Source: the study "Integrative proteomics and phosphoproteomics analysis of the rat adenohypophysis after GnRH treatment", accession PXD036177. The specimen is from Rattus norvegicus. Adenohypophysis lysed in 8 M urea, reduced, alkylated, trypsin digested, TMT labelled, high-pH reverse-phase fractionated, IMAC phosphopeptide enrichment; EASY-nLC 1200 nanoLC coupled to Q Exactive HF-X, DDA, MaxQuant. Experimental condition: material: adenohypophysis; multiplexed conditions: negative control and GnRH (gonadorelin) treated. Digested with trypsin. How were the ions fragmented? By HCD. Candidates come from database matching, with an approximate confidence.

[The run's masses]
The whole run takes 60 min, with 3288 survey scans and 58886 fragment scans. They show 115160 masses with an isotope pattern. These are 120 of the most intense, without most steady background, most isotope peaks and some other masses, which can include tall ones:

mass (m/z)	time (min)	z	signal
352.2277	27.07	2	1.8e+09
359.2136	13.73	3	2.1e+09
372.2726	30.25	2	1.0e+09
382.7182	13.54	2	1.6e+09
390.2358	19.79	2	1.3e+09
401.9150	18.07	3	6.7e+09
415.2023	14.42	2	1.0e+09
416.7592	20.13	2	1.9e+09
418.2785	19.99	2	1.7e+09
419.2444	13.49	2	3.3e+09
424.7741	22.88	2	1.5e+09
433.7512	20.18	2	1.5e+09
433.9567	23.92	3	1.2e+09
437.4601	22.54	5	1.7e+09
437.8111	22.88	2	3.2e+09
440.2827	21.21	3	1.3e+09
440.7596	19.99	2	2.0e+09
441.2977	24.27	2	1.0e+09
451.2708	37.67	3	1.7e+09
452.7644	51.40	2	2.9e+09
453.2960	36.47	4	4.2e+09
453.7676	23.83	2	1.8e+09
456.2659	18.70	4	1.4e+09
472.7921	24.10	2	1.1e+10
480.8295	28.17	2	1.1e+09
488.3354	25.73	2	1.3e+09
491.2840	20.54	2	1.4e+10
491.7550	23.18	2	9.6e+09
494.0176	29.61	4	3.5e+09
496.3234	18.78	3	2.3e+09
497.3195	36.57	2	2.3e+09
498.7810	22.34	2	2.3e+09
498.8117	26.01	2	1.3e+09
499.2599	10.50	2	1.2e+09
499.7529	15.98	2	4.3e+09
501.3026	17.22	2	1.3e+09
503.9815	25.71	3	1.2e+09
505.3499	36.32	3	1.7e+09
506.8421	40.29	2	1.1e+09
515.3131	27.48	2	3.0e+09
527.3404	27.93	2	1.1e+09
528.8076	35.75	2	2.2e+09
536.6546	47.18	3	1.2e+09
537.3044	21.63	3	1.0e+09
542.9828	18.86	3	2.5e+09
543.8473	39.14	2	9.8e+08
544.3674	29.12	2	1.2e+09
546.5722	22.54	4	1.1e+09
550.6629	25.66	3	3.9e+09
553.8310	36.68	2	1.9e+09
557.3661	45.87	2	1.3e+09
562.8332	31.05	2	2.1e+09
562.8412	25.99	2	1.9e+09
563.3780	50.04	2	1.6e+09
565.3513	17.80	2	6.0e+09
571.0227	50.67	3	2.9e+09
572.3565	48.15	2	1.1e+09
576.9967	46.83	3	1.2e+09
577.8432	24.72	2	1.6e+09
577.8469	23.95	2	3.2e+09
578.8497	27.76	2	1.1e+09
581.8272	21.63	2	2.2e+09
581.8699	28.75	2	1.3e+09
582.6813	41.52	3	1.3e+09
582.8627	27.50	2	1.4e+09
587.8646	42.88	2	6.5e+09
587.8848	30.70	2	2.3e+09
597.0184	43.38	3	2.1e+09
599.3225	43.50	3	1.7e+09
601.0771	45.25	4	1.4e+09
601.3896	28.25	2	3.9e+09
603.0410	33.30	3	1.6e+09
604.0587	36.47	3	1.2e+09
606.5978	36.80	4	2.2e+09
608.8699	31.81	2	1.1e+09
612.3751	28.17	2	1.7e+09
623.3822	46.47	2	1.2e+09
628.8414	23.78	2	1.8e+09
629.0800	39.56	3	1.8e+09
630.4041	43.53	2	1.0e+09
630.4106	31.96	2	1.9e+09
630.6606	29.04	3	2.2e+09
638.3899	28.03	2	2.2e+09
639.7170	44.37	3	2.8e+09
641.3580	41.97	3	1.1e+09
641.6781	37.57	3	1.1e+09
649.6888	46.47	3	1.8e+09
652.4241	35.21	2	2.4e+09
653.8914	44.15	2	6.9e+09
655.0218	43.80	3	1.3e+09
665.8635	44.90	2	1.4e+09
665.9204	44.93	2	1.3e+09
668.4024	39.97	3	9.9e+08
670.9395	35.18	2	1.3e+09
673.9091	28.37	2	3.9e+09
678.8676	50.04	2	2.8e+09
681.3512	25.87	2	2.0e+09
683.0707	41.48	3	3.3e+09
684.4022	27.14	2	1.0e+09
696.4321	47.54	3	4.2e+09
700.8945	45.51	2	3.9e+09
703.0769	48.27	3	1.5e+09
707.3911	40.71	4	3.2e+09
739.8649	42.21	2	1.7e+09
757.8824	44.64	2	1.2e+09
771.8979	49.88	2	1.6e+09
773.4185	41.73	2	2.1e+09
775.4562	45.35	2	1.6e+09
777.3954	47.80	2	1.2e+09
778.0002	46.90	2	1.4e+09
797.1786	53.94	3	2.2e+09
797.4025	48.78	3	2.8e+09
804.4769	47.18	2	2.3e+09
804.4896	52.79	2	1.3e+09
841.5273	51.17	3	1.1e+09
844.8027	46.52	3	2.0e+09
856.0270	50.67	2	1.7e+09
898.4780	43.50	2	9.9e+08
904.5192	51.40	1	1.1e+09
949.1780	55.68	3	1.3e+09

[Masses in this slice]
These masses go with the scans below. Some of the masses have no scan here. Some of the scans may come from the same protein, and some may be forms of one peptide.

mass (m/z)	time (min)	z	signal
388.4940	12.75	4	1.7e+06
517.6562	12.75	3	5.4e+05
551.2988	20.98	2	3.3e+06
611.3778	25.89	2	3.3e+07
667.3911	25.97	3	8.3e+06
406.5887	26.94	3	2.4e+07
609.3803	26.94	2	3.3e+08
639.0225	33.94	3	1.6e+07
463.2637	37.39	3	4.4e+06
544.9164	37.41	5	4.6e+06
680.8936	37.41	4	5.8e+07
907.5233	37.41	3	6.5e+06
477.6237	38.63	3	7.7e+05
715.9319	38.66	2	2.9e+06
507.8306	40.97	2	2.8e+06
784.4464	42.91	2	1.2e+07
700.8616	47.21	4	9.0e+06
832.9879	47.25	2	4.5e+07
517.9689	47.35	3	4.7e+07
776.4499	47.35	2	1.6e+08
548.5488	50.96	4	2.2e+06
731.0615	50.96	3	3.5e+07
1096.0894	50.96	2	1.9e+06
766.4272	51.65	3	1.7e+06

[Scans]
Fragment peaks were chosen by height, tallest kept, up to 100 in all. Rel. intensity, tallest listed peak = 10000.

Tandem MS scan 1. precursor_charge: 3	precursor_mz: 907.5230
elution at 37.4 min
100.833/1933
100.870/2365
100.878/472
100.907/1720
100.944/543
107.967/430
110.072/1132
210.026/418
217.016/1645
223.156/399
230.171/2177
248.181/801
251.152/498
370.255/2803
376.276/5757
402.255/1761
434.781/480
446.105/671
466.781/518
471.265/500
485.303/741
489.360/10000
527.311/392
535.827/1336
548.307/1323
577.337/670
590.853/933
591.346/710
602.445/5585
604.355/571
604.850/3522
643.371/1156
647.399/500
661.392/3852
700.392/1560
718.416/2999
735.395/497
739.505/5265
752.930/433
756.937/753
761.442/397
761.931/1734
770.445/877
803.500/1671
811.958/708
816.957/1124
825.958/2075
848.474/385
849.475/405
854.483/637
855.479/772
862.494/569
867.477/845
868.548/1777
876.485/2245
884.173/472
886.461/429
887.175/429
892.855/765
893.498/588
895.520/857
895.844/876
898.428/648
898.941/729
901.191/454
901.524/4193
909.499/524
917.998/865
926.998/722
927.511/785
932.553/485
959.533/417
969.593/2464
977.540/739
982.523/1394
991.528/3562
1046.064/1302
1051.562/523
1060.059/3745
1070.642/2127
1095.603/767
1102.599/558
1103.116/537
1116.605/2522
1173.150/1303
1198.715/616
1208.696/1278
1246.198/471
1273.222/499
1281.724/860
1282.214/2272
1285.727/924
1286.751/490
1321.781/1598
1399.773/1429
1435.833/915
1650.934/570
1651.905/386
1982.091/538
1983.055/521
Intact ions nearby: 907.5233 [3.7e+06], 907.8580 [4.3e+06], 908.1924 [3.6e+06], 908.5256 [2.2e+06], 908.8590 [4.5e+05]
Potential peptides:
1) [+229.1629]-TK[+229.1629]DEYLINSQTTEHIIK[+229.1629] (confidence 99%)
Labelled peaks: 489.360: y2+, 376.276: y1+, 602.445: y3+, 739.505: y4+, 901.524: precursor-H2O+++, 661.392: b7++, 1060.059: b14++, 991.528: b13++, 604.850: b6++, 718.416: b8++, 370.255: y4++, 1116.605: b15++, 969.593: y6+, 876.485: b11++, 230.171: cleaved tag, 1070.642: y7+, 825.958: b10++, 868.548: y5+, 402.255: b3++, 761.931: b9++, 803.500: b3+, 1321.781: b7+, 700.392: y10++, 1399.773: y10+, 982.523: b13-H2O++, 535.827: y7++, 548.307: b5++, 1173.150: b16++, 1208.696: b6+, 643.371: y9++, 110.072: immonium H, 816.957: b10-H2O++, 590.853: y8-H2O++, 1285.727: y9+, 1435.833: b8+, 917.998: b12-H2O++, 867.477: b11-H2O++, 1095.603: b5+, 756.937: y11++, 485.303: y6++, 926.998: b12++, 591.346: y8-NH3++, 1198.715: y8+, 1650.934: b10+, 1051.562: b14-NH3++, 466.781: b4++, 251.152: int(HI), 932.553: b4+, 434.781: y5++, 752.930: b9-H2O++, 959.533: y14++, 223.156: int(HI-CO), 527.311: y7-NH3++

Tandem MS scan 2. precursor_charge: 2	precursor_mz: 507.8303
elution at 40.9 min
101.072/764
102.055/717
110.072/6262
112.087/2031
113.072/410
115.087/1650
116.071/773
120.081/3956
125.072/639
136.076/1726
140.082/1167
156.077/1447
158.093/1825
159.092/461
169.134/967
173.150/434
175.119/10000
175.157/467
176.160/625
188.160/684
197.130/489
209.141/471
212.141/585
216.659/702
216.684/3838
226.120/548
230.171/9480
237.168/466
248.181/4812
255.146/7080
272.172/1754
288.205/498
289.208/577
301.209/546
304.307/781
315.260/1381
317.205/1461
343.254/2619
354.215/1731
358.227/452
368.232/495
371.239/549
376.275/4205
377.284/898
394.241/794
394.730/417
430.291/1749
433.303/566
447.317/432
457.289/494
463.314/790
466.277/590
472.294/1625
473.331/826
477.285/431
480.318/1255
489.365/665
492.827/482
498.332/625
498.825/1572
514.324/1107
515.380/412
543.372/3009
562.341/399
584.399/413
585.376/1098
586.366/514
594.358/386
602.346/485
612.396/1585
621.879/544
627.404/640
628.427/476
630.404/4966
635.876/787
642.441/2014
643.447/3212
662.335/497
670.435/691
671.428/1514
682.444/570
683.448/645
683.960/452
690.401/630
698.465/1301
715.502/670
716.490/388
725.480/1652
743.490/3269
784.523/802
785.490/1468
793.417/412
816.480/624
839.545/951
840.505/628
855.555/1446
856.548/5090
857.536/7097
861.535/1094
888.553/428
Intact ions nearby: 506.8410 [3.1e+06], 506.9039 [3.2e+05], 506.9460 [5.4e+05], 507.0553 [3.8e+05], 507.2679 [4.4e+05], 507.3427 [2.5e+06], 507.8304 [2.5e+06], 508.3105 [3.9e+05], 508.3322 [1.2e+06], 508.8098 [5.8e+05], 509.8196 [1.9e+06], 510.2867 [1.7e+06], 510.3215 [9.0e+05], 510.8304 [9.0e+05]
Potential peptides:
1) [+229.1629]-SLLSLPR (confidence 98%)
Labelled peaks: 175.119: y1+, 230.171: cleaved tag, 255.146: y2-NH3+, 630.404: b4+, 743.490: b5+, 543.372: b3+, 112.087: immonium R-NH3, 158.093: y1-NH3+, 272.172: y2+, 430.291: b2+, 725.480: b5-H2O+, 472.294: y4+, 612.396: b4-H2O+, 498.825: precursor-H2O++, 317.205: b1+, 698.465: y6+, 585.376: y5+, 289.208: a1+, 368.232: y3-NH3+, 515.380: a3+

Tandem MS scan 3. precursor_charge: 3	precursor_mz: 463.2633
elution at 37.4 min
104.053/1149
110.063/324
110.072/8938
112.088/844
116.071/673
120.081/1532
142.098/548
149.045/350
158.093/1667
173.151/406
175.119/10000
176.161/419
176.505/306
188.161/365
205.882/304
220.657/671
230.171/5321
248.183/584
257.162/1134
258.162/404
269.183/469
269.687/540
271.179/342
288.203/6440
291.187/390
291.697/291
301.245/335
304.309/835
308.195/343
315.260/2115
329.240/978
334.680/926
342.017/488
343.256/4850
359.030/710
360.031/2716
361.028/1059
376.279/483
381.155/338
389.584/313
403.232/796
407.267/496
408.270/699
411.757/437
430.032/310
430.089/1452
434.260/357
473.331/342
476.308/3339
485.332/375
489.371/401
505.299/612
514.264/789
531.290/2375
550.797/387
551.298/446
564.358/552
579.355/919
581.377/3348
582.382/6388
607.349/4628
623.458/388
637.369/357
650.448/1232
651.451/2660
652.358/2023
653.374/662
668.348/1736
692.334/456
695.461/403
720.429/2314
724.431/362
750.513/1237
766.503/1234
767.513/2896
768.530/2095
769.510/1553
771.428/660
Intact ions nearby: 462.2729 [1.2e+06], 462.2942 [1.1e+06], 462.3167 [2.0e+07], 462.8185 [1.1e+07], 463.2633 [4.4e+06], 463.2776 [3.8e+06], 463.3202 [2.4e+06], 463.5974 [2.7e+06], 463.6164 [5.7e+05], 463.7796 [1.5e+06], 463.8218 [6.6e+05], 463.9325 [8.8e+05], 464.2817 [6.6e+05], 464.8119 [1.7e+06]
Potential peptides:
1) [+229.1629]-VFMLHQDLR (confidence 99%)
Labelled peaks: 175.119: y1+, 110.072: immonium H, 288.203: y2+, 230.171: cleaved tag, 607.349: b3+, 476.308: b2+, 531.290: y4+, 720.429: b4+, 668.348: y5+, 158.093: y1-NH3+, 120.081: immonium F, 104.053: immonium M, 329.240: b1+, 334.680: y5++, 579.355: a3+, 112.088: immonium R-NH3, 403.232: y3+, 514.264: y4-NH3+, 551.298: b7++ 13C, 550.797: b7++, 271.179: y2-NH3+, 381.155: int(HQD), 301.245: a1+

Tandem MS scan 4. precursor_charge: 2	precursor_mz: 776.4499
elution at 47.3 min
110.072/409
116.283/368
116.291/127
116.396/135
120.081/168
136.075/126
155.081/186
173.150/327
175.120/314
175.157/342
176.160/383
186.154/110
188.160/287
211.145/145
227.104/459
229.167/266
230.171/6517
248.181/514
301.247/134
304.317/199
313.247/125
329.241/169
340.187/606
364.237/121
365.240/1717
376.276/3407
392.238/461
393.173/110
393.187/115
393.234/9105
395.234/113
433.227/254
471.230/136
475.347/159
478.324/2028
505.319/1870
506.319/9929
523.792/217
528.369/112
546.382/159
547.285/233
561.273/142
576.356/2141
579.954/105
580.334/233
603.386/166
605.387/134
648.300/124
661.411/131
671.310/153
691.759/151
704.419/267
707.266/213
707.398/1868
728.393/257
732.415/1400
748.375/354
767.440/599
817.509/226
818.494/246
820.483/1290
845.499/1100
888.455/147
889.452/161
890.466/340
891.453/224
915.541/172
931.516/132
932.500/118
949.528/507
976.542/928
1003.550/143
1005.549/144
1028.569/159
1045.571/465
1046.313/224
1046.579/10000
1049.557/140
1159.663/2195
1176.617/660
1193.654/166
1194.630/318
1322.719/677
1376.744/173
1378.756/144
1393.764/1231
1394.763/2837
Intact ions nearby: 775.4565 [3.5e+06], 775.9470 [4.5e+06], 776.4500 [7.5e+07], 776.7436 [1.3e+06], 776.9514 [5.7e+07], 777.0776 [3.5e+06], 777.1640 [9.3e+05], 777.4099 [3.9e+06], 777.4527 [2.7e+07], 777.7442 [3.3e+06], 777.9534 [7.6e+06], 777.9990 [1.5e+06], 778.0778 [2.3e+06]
Potential peptides:
1) [+229.1629]-YLPELMAEK[+229.1629] (confidence 99%)
Labelled peaks: 1046.579: y7+, 506.319: b2+, 393.234: b1+, 230.171: cleaved tag, 376.276: y1+, 1159.663: y8+, 576.356: y3+, 478.324: a2+, 505.319: y2+, 707.398: y4+, 365.240: a1+, 732.415: b4+, 820.483: y5+, 845.499: b5+, 976.542: b6+, 1176.617: b8+, 340.187: int(LPE), 767.440: precursor-H2O++, 949.528: y6+, 227.104: int(PE), 704.419: a4+, 580.334: y8++, 817.509: a5+, 523.792: y7++, 1028.569: y7-H2O+, 671.310: int(PELMAE), 211.145: int(LP), 471.230: int(PELM), 931.516: y6-H2O+, 136.075: immonium Y, 932.500: y6-NH3+

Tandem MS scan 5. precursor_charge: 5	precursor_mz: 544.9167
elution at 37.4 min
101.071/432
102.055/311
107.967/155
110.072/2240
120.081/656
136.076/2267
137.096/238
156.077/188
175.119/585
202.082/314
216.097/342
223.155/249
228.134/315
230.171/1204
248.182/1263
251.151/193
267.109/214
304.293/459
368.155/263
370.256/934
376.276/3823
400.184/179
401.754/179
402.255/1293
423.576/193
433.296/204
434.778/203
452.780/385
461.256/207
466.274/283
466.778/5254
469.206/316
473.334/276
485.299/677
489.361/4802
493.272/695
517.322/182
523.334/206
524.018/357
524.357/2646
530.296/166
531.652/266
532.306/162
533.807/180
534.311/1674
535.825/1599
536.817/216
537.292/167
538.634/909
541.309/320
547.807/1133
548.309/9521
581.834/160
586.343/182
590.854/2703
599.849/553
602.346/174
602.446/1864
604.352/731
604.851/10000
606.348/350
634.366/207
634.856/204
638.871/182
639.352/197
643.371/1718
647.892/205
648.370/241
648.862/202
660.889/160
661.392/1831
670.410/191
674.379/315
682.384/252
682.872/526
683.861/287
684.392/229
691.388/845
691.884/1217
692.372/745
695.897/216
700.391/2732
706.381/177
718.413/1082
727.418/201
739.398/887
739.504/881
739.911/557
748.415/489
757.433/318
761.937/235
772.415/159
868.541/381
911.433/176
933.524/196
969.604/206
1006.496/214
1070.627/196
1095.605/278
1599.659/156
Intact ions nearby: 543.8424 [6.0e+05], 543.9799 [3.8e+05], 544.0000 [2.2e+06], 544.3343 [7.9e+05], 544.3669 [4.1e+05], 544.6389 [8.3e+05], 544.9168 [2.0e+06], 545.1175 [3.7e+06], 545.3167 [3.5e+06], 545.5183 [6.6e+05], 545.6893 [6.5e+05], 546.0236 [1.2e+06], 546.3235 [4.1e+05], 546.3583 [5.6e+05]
The same neutral mass as scan 1, in a different charge state and at about the same time. Recurring here: that scan's y4++, y5+, y5++, y6+, y6++, y7++, y9++ and y10++.
Potential peptides:
1) [+229.1629]-TK[+229.1629]DEYLINSQTTEHIIK[+229.1629] (confidence 99%)
Labelled peaks: 604.851: b6++, 548.309: b5++, 466.778: b4++, 489.361: y2+, 376.276: y1+, 700.391: y10++, 590.854: y8-H2O++, 136.076: immonium Y, 110.072: immonium H, 602.446: y3+, 661.392: b7++, 643.371: y9++, 535.825: y7++, 402.255: b3++, 691.884: y10-NH3++, 230.171: cleaved tag, 718.413: b8++, 370.256: y4++, 739.504: y4+, 691.388: y10-H2O++, 485.299: y6++, 599.849: y8++, 748.415: y11-NH3++, 101.071: immonium Q, 868.541: y5+, 216.097: int(SQ), 541.309: precursor-H2O^5, 469.206: int(TTEH), 228.134: int(IN), 202.082: int(NS), 102.055: immonium E, 1095.605: b5+, 368.155: int(TEH), 223.155: int(HI-CO), 761.937: b9++, 267.109: int(EH), 634.366: y9-H2O++, 969.604: y6+, 634.856: y9-NH3++, 434.778: y5++, 251.151: int(HI)

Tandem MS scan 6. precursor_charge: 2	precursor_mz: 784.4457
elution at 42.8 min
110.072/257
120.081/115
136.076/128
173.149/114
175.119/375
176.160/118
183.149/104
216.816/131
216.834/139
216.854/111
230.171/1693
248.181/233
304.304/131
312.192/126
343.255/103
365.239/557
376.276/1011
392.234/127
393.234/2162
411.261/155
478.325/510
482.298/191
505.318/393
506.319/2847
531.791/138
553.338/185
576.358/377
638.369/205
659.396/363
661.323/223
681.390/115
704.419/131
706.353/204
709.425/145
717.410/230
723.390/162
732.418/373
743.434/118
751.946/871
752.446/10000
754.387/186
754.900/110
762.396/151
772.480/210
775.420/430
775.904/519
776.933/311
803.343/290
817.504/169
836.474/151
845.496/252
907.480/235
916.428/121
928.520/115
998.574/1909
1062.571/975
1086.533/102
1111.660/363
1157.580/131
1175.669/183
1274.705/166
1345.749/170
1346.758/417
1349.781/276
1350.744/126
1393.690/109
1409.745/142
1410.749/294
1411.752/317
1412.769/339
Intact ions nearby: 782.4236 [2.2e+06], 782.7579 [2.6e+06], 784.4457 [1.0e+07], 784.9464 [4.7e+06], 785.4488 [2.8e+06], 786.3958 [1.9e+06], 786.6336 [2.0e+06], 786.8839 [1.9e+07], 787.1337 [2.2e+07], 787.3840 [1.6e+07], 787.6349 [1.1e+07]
Against scan 4, this peptide measures about 15.99 Da heavier. Recurring here: that scan's b1+, b2+, b4+, b5+, y1+, y2+ and y3+. Shifted by that mass, divided by the ion's charge: scan 4's y4+ to 723.390, y5+ to 836.474, y7+ to 1062.571, y7++ to 531.791.
Potential peptides:
1) [+229.1629]-YLPELM[+15.9949]AEK[+229.1629] (confidence 99%)
Labelled peaks: 752.446: precursor-CH4SO++, 506.319: b2+, 393.234: b1+, 998.574: y7-CH4SO+, 230.171: cleaved tag, 376.276: y1+, 1062.571: y7+, 365.239: a1+, 478.325: a2+, 505.318: y2+, 576.358: y3+, 732.418: b4+, 1111.660: y8-CH4SO+, 659.396: y4-CH4SO+, 845.496: b5+, 772.480: y5-CH4SO+, 817.504: a5+, 723.390: y4+, 836.474: y5+, 531.791: y7++, 704.419: a4+, 136.076: immonium Y

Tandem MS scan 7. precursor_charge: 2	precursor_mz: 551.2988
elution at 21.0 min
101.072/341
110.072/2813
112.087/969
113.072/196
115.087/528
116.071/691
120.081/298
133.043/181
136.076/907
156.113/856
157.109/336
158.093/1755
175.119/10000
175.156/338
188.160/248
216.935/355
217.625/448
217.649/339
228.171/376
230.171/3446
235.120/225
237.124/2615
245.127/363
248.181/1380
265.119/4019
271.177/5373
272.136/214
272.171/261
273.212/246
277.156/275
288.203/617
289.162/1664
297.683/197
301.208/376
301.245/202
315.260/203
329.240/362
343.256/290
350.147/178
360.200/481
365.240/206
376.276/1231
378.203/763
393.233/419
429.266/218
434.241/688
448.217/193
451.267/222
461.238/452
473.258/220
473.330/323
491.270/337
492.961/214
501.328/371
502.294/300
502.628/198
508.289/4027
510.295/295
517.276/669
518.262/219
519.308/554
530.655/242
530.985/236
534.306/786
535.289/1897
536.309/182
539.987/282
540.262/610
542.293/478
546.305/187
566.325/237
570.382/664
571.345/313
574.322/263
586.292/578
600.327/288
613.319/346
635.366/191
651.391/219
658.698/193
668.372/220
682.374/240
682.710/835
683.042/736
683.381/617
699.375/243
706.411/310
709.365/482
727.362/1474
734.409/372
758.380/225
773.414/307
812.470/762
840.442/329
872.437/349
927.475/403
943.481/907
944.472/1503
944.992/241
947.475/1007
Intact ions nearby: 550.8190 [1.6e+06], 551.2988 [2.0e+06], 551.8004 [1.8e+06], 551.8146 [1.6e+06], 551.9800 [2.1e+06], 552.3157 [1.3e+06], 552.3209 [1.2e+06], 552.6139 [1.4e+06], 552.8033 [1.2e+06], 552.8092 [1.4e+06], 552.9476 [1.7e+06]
Potential peptides:
1) [+229.1629]-YYGNISR (confidence 99%)
Labelled peaks: 175.119: y1+, 230.171: cleaved tag, 158.093: y1-NH3+, 727.362: b4+, 112.087: immonium R-NH3, 136.076: immonium Y, 709.365: y6+, 542.293: precursor-H2O++, 393.233: b1+, 927.475: b6+, 245.127: y2-NH3+, 613.319: b3+, 157.109: y1-H2O+, 840.442: b5+, 365.240: a1+, 448.217: int(YGNI), 546.305: y5+

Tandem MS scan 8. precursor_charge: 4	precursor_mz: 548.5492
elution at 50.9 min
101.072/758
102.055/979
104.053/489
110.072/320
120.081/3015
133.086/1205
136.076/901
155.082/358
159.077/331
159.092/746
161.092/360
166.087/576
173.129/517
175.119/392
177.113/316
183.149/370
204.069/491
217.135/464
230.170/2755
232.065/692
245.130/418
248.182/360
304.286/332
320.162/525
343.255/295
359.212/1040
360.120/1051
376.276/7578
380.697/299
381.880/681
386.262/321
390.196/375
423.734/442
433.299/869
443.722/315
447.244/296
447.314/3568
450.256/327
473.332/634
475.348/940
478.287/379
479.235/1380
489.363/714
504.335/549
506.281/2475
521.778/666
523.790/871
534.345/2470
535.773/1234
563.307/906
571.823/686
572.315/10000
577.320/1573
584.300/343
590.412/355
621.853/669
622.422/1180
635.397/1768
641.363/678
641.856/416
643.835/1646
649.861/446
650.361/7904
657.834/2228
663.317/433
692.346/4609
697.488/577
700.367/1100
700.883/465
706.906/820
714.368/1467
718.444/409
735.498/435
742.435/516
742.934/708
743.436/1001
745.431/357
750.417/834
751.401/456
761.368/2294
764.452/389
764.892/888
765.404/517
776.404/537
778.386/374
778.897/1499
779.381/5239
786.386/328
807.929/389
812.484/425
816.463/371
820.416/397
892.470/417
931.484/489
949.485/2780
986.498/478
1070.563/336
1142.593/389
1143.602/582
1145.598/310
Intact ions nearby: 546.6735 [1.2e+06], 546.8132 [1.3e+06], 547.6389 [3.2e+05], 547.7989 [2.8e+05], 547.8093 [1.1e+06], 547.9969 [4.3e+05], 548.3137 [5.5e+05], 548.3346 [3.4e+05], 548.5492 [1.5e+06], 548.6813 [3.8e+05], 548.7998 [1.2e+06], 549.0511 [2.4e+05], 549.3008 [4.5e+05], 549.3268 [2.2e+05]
Potential peptides:
1) [+229.1629]-EFADSLGVPFLETSAK[+229.1629] + a sodium ion in place of a proton (+21.982 Da) (site open) (confidence 90%)
Labelled peaks: 572.315: y8++, 650.361: y10++, 376.276: y1+, 779.381: b5+, 692.346: b4+, 447.314: y2+, 120.081: immonium F, 949.485: b7+, 230.170: cleaved tag, 506.281: b2+, 534.345: y3+, 761.368: b5-H2O+, 635.397: y4+, 577.320: b3+, 359.212: b1+, 102.055: immonium E, 563.307: y8-H2O++, 523.790: y7++, 750.417: y12++, 706.906: y11++, 641.363: y10-H2O++, 621.853: y9++, 931.484: b7-H2O+, 217.135: int(PF-CO), 245.130: int(PF), 892.470: b6+, 641.856: y10-NH3++, 807.929: y13++, 478.287: a2+, 159.077: int(SA), 450.256: y6++, 1145.598: b9+

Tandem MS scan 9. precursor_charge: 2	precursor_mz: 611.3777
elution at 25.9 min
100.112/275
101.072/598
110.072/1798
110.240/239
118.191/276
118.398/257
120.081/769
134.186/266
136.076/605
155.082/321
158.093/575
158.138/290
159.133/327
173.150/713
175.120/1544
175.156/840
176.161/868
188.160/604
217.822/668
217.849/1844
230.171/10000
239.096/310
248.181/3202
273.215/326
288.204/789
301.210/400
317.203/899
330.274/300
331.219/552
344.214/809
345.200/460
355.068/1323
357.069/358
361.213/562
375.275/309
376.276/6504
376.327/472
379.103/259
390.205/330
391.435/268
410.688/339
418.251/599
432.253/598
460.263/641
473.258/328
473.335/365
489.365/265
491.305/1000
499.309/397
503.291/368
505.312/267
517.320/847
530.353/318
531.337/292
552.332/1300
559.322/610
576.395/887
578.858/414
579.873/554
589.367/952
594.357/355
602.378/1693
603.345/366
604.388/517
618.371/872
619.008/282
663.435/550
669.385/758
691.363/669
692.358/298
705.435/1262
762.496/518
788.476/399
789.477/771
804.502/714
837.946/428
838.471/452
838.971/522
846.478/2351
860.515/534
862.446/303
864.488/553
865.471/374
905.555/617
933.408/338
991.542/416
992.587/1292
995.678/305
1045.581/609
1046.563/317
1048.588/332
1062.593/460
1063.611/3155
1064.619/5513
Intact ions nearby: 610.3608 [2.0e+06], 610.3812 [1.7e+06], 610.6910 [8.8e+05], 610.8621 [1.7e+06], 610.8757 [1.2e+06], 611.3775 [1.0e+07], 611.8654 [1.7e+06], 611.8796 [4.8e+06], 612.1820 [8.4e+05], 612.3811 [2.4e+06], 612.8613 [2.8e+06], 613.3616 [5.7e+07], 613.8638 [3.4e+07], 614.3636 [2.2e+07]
Potential peptides:
1) [+229.1629]-STVTIDK[+229.1629] (confidence 99%)
Labelled peaks: 230.171: cleaved tag, 376.276: y1+, 846.478: b6+, 602.378: precursor-H2O++, 705.435: y4+, 491.305: y2+, 317.203: b1+, 618.371: b4+, 517.320: b3+, 344.214: y4-H2O++, 804.502: y5+, 905.555: y6+, 418.251: b2+, 604.388: y3+, 499.309: b3-H2O+

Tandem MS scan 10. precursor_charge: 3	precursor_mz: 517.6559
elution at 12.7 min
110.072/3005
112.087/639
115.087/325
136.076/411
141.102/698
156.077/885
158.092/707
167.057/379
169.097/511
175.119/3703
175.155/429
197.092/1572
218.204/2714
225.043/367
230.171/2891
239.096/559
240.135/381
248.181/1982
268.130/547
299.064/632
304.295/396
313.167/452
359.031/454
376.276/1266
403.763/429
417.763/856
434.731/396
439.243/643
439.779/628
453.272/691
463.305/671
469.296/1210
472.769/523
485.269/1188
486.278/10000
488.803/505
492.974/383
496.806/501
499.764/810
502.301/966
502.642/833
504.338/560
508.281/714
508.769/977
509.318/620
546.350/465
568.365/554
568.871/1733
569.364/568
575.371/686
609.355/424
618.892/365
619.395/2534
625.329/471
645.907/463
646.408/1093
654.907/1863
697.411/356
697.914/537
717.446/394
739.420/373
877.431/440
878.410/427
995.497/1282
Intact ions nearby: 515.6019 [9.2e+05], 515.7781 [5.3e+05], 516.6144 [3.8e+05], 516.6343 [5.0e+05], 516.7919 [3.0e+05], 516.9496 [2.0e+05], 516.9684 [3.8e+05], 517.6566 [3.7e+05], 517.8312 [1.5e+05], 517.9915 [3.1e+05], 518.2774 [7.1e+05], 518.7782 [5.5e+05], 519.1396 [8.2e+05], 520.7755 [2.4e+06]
Potential peptides:
1) [+229.1629]-RTPLHAAAQK[+229.1629] (confidence 90%)
Labelled peaks: 110.072: immonium H, 230.171: cleaved tag, 376.276: y1+, 646.408: y4+, 417.763: b5++, 453.272: b6++, 575.371: y3+, 112.087: immonium R-NH3, 504.338: y2+, 488.803: b7++, 717.446: y5+

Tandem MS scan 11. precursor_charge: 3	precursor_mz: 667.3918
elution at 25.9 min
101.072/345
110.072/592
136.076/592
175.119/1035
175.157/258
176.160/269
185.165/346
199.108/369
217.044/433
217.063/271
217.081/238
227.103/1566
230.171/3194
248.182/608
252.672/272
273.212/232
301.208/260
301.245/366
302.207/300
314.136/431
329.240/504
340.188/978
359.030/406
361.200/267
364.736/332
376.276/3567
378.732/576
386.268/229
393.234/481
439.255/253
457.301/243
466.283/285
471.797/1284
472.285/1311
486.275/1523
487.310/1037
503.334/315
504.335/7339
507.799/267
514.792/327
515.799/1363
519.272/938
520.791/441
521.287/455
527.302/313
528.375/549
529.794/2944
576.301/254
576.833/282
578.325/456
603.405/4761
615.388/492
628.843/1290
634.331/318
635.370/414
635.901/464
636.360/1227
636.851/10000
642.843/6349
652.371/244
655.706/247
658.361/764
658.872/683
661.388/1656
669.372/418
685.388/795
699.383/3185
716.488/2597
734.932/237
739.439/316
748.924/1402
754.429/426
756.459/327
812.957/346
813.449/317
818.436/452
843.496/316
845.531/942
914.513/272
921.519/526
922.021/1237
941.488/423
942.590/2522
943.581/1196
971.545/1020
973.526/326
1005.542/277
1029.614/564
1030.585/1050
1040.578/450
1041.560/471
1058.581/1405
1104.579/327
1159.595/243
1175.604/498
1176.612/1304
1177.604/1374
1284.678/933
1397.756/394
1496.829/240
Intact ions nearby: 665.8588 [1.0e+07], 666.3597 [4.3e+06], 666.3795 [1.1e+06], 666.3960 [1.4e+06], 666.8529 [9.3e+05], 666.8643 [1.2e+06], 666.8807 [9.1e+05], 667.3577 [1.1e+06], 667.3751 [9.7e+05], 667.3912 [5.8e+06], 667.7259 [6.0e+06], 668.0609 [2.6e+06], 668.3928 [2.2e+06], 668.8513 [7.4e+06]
Potential peptides:
1) [+229.1629]-RLQESQSPELVQK[+229.1629] (confidence 99%)
Labelled peaks: 504.335: y2+, 642.843: b9++, 603.405: y3+, 376.276: y1+, 230.171: cleaved tag, 699.383: b10++, 529.794: b7++, 716.488: y4+, 942.590: y6+, 661.388: precursor-H2O+++, 227.103: int(PE), 486.275: b6++, 1058.581: b7+, 748.924: b11++, 471.797: y6++, 1030.585: a7+, 487.310: y2-NH3+, 971.545: b6+, 340.188: int(PEL), 845.531: y5+, 1284.678: b9+, 378.732: b4++, 1029.614: y7+, 1041.560: b7-NH3+, 578.325: b8++, 521.287: b7-NH3++, 1040.578: b7-H2O+, 520.791: b7-H2O++, 314.136: int(SPE), 1397.756: b10+, 199.108: int(PE-CO), 812.957: b12++, 101.072: immonium Q, 756.459: b4+, 634.331: b9-NH3++, 843.496: b5+, 739.439: b4-NH3+, 302.207: y3++, 252.672: y2++, 439.255: int(PELV), 1496.829: b11+, 217.081: int(ES), 386.268: b1+

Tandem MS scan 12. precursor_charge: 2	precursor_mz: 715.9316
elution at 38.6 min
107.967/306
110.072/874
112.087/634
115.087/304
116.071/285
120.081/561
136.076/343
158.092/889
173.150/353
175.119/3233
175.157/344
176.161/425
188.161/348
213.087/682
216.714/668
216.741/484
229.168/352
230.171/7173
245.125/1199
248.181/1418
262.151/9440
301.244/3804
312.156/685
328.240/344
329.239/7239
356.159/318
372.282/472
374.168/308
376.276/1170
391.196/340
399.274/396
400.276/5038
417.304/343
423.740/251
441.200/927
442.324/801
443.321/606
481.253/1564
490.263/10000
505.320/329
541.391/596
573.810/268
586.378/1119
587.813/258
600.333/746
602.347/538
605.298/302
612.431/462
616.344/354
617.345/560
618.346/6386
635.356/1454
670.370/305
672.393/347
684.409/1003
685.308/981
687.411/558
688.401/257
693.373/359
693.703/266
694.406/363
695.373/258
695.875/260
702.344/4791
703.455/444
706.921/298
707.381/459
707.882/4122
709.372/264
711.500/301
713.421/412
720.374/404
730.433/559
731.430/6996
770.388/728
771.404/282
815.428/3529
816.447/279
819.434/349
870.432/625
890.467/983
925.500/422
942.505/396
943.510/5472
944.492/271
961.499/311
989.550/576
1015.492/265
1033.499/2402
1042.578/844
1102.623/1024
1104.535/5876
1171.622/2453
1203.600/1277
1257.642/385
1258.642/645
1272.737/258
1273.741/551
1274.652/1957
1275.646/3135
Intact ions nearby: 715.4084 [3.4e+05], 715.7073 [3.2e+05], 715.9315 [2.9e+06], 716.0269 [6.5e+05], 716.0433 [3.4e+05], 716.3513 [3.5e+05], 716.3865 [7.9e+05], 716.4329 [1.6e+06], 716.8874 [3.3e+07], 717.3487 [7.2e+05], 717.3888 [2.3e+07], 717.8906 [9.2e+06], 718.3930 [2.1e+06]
Potential peptides:
1) [+229.1629]-VLVAVSGVGSGTR (confidence 99%)
Labelled peaks: 329.239: b1+, 230.171: cleaved tag, 301.244: a1+, 175.119: y1+, 1102.623: y12+, 890.467: y10+, 158.092: y1-NH3+, 442.324: b2+, 112.087: immonium R-NH3, 541.391: b3+, 989.550: y11+, 612.431: b4+, 720.374: y8+, 819.434: y9+, 711.500: b5+, 706.921: precursor-H2O++

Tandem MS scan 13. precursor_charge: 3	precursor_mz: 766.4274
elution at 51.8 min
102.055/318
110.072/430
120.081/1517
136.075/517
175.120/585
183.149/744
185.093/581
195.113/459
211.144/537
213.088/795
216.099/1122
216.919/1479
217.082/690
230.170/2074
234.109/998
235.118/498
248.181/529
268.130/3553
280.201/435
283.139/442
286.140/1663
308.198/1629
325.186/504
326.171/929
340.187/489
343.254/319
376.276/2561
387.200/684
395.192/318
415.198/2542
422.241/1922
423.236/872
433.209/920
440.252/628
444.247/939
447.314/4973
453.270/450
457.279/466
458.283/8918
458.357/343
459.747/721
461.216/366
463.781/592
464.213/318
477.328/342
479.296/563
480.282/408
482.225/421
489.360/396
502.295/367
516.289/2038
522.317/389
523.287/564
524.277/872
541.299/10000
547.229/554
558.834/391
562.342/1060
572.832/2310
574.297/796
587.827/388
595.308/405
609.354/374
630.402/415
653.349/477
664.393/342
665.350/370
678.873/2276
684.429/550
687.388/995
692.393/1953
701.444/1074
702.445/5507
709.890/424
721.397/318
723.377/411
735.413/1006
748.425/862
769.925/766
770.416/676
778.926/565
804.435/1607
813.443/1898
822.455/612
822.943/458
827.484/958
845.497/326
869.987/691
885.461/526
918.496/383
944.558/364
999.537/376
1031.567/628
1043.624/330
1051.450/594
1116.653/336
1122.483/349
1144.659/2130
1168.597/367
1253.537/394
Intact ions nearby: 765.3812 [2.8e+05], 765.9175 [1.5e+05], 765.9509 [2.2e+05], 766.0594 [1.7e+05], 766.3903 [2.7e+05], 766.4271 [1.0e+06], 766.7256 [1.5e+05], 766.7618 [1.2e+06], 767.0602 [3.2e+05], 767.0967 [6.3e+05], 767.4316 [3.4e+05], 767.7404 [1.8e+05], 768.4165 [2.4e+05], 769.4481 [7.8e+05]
Potential peptides:
1) [+229.1629]-LDPHPELLPDLSSLPPINT (confidence 99%)
Labelled peaks: 541.299: y5+, 458.283: b2+, 572.832: b8++, 678.873: b10++, 1144.659: b8+, 230.170: cleaved tag, 516.289: b7++, 692.393: b4+, 422.241: int(PPIN), 813.443: b13-H2O++, 308.198: int(LPP), 216.099: y2-H2O+, 735.413: b11++, 234.109: y2+, 687.388: int(PHPELL), 444.247: y4+, 326.171: int(LPD), 524.277: y5-NH3+, 574.297: int(PHPEL), 213.088: int(DP), 769.925: b12-H2O++, 183.149: int(LP-CO), 459.747: b6++, 869.987: b14-H2O++, 217.082: y2-NH3+, 1031.567: b7+, 822.455: b13++, 185.093: int(DP-CO), 778.926: b12++, 523.287: y5-H2O+, 211.144: int(LP), 325.186: int(PIN), 235.118: int(PH), 340.187: int(PEL), 195.113: int(PP), 453.270: int(PELL), 110.072: immonium H, 918.496: b6+, 665.350: int(PELLPD), 461.216: int(PHPE), 343.254: b1+, 102.055: y1-H2O+

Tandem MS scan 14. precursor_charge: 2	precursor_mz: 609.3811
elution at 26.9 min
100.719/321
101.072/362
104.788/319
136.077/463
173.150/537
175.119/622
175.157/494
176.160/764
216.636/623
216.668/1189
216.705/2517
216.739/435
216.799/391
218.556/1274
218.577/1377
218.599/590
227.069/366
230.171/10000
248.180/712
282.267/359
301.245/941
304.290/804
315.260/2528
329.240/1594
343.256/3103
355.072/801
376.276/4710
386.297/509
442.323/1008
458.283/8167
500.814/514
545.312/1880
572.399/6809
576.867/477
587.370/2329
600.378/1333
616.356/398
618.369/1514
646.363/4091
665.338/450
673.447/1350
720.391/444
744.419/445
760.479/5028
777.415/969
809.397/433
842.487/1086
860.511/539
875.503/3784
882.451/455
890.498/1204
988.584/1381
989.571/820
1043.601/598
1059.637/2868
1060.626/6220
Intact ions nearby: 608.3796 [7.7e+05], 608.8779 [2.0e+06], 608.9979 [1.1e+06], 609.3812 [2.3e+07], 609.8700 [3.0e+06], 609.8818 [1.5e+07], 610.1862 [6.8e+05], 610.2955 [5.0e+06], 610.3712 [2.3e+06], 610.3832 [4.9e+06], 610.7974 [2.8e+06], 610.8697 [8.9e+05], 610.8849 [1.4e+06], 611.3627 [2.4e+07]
Potential peptides:
1) [+229.1629]-IDSTPVK[+229.1629] (confidence 98%)
Labelled peaks: 230.171: cleaved tag, 458.283: b2+, 572.399: y3+, 760.479: y5+, 376.276: y1+, 646.363: b4+, 875.503: y6+, 343.256: b1+, 315.260: a1+, 545.312: b3+, 618.369: a4+, 673.447: y4+, 600.378: precursor-H2O++, 842.487: b6+

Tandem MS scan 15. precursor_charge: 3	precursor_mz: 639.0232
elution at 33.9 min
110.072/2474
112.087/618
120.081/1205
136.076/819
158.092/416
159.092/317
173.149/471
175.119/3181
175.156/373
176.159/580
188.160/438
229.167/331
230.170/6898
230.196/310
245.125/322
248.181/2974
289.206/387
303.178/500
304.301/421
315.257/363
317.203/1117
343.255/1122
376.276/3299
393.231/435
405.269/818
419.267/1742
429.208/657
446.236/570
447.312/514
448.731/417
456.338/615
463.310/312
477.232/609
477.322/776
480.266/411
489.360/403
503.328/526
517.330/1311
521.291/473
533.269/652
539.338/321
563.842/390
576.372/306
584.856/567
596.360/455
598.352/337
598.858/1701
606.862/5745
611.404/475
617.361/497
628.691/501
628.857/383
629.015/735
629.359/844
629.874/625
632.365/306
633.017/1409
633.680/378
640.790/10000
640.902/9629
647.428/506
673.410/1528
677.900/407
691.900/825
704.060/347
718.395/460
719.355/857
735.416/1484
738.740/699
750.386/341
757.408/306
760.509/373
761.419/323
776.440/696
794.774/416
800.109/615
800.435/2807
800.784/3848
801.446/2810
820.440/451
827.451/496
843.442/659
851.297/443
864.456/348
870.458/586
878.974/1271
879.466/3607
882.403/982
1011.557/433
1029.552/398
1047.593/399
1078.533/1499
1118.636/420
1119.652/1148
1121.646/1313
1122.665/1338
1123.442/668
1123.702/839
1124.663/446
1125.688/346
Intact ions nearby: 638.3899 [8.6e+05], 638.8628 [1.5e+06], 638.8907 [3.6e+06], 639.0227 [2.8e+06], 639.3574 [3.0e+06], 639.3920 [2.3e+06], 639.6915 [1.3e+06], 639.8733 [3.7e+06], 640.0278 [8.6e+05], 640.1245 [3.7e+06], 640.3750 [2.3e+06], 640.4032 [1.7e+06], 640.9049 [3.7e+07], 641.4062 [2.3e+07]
Potential peptides:
1) [+229.1629]-SYK[+229.1629]PVYWSPSSR (confidence 99%)
Labelled peaks: 230.170: cleaved tag, 175.119: y1+, 419.267: b3++, 598.858: b6++, 1078.533: y9+, 735.416: b8++, 633.017: precursor-H2O+++, 517.330: b5++, 317.203: b1+, 882.403: y7+, 719.355: y6+, 691.900: b7++, 136.076: immonium Y, 429.208: y4-NH3+, 533.269: y5+, 112.087: immonium R-NH3, 446.236: y4+, 827.451: b10++, 718.395: y10++, 158.092: y1-NH3+, 480.266: b2+, 289.206: a1+, 245.125: y2-NH3+, 159.092: immonium W

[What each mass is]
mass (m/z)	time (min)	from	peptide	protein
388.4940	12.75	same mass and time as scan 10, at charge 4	[+229.1629]-RTPLHAAAQK[+229.1629]	Ehmt2
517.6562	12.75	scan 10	[+229.1629]-RTPLHAAAQK[+229.1629]	Ehmt2
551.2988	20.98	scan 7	[+229.1629]-YYGNISR	Ehmt2
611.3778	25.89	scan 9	[+229.1629]-STVTIDK[+229.1629]	Fam185a
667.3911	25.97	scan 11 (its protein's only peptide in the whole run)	[+229.1629]-RLQESQSPELVQK[+229.1629]	Os9 (rests on one peptide)
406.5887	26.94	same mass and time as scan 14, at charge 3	[+229.1629]-IDSTPVK[+229.1629]	Rab1b
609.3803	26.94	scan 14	[+229.1629]-IDSTPVK[+229.1629]	Rab1b
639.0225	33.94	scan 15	[+229.1629]-SYK[+229.1629]PVYWSPSSR	Iars2
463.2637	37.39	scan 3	[+229.1629]-VFMLHQDLR	Ehmt2
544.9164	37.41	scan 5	[+229.1629]-TK[+229.1629]DEYLINSQTTEHIIK[+229.1629]	Iars2
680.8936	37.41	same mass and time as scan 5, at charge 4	[+229.1629]-TK[+229.1629]DEYLINSQTTEHIIK[+229.1629]	Iars2
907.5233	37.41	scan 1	[+229.1629]-TK[+229.1629]DEYLINSQTTEHIIK[+229.1629]	Iars2
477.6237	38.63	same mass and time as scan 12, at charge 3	[+229.1629]-VLVAVSGVGSGTR	Fam185a
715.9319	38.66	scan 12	[+229.1629]-VLVAVSGVGSGTR	Fam185a
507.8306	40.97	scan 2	[+229.1629]-SLLSLPR	Ehmt2
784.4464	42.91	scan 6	[+229.1629]-YLPELM[+15.9949]AEK[+229.1629]	Khdrbs1 (or a close relative)
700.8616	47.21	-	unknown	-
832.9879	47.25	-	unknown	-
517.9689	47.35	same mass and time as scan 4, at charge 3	[+229.1629]-YLPELMAEK[+229.1629]	Khdrbs1 (or a close relative)
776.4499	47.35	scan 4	[+229.1629]-YLPELMAEK[+229.1629]	Khdrbs1 (or a close relative)
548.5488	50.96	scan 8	[+229.1629]-EFADSLGVPFLETSAK[+229.1629] plus a sodium ion in place of a proton (+21.982 Da), site not determined	Rab1b
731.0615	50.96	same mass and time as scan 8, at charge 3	[+229.1629]-EFADSLGVPFLETSAK[+229.1629], carrying a sodium ion in place of a proton (+21.982 Da) at an undetermined site	Rab1b
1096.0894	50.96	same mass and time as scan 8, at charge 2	[+229.1629]-EFADSLGVPFLETSAK[+229.1629] plus a sodium ion in place of a proton (+21.982 Da), site not determined	Rab1b
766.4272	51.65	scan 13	[+229.1629]-LDPHPELLPDLSSLPPINT	Ehmt2

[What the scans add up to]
- Scans 1, 5 and 15: 2 peptides of Isoleucine--tRNA ligase, mitochondrial (Iars2, A0A0G2K261). These scans cover residues 239-250 and 539-555 of its 986 residues.
- Scans 2, 3, 7, 10 and 13: 5 peptides of Euchromatic histone lysine methyltransferase 2 (Ehmt2, A0ABK0L391). These scans cover residues 162-168, 860-869, 1277-1283, 1298-1306 and 1366-1384 of its 1384 residues.
- Scans 8 and 14: 2 peptides of Ras-related protein Rab-1B (Rab1b, P10536). These scans cover residues 138-153 and 188-194 of its 201 residues.
- Scans 9 and 12: 2 peptides of Family with sequence similarity 185, member A (Fam185a, A0A8I6A565). These scans cover residues 87-99 and 204-210 of its 378 residues.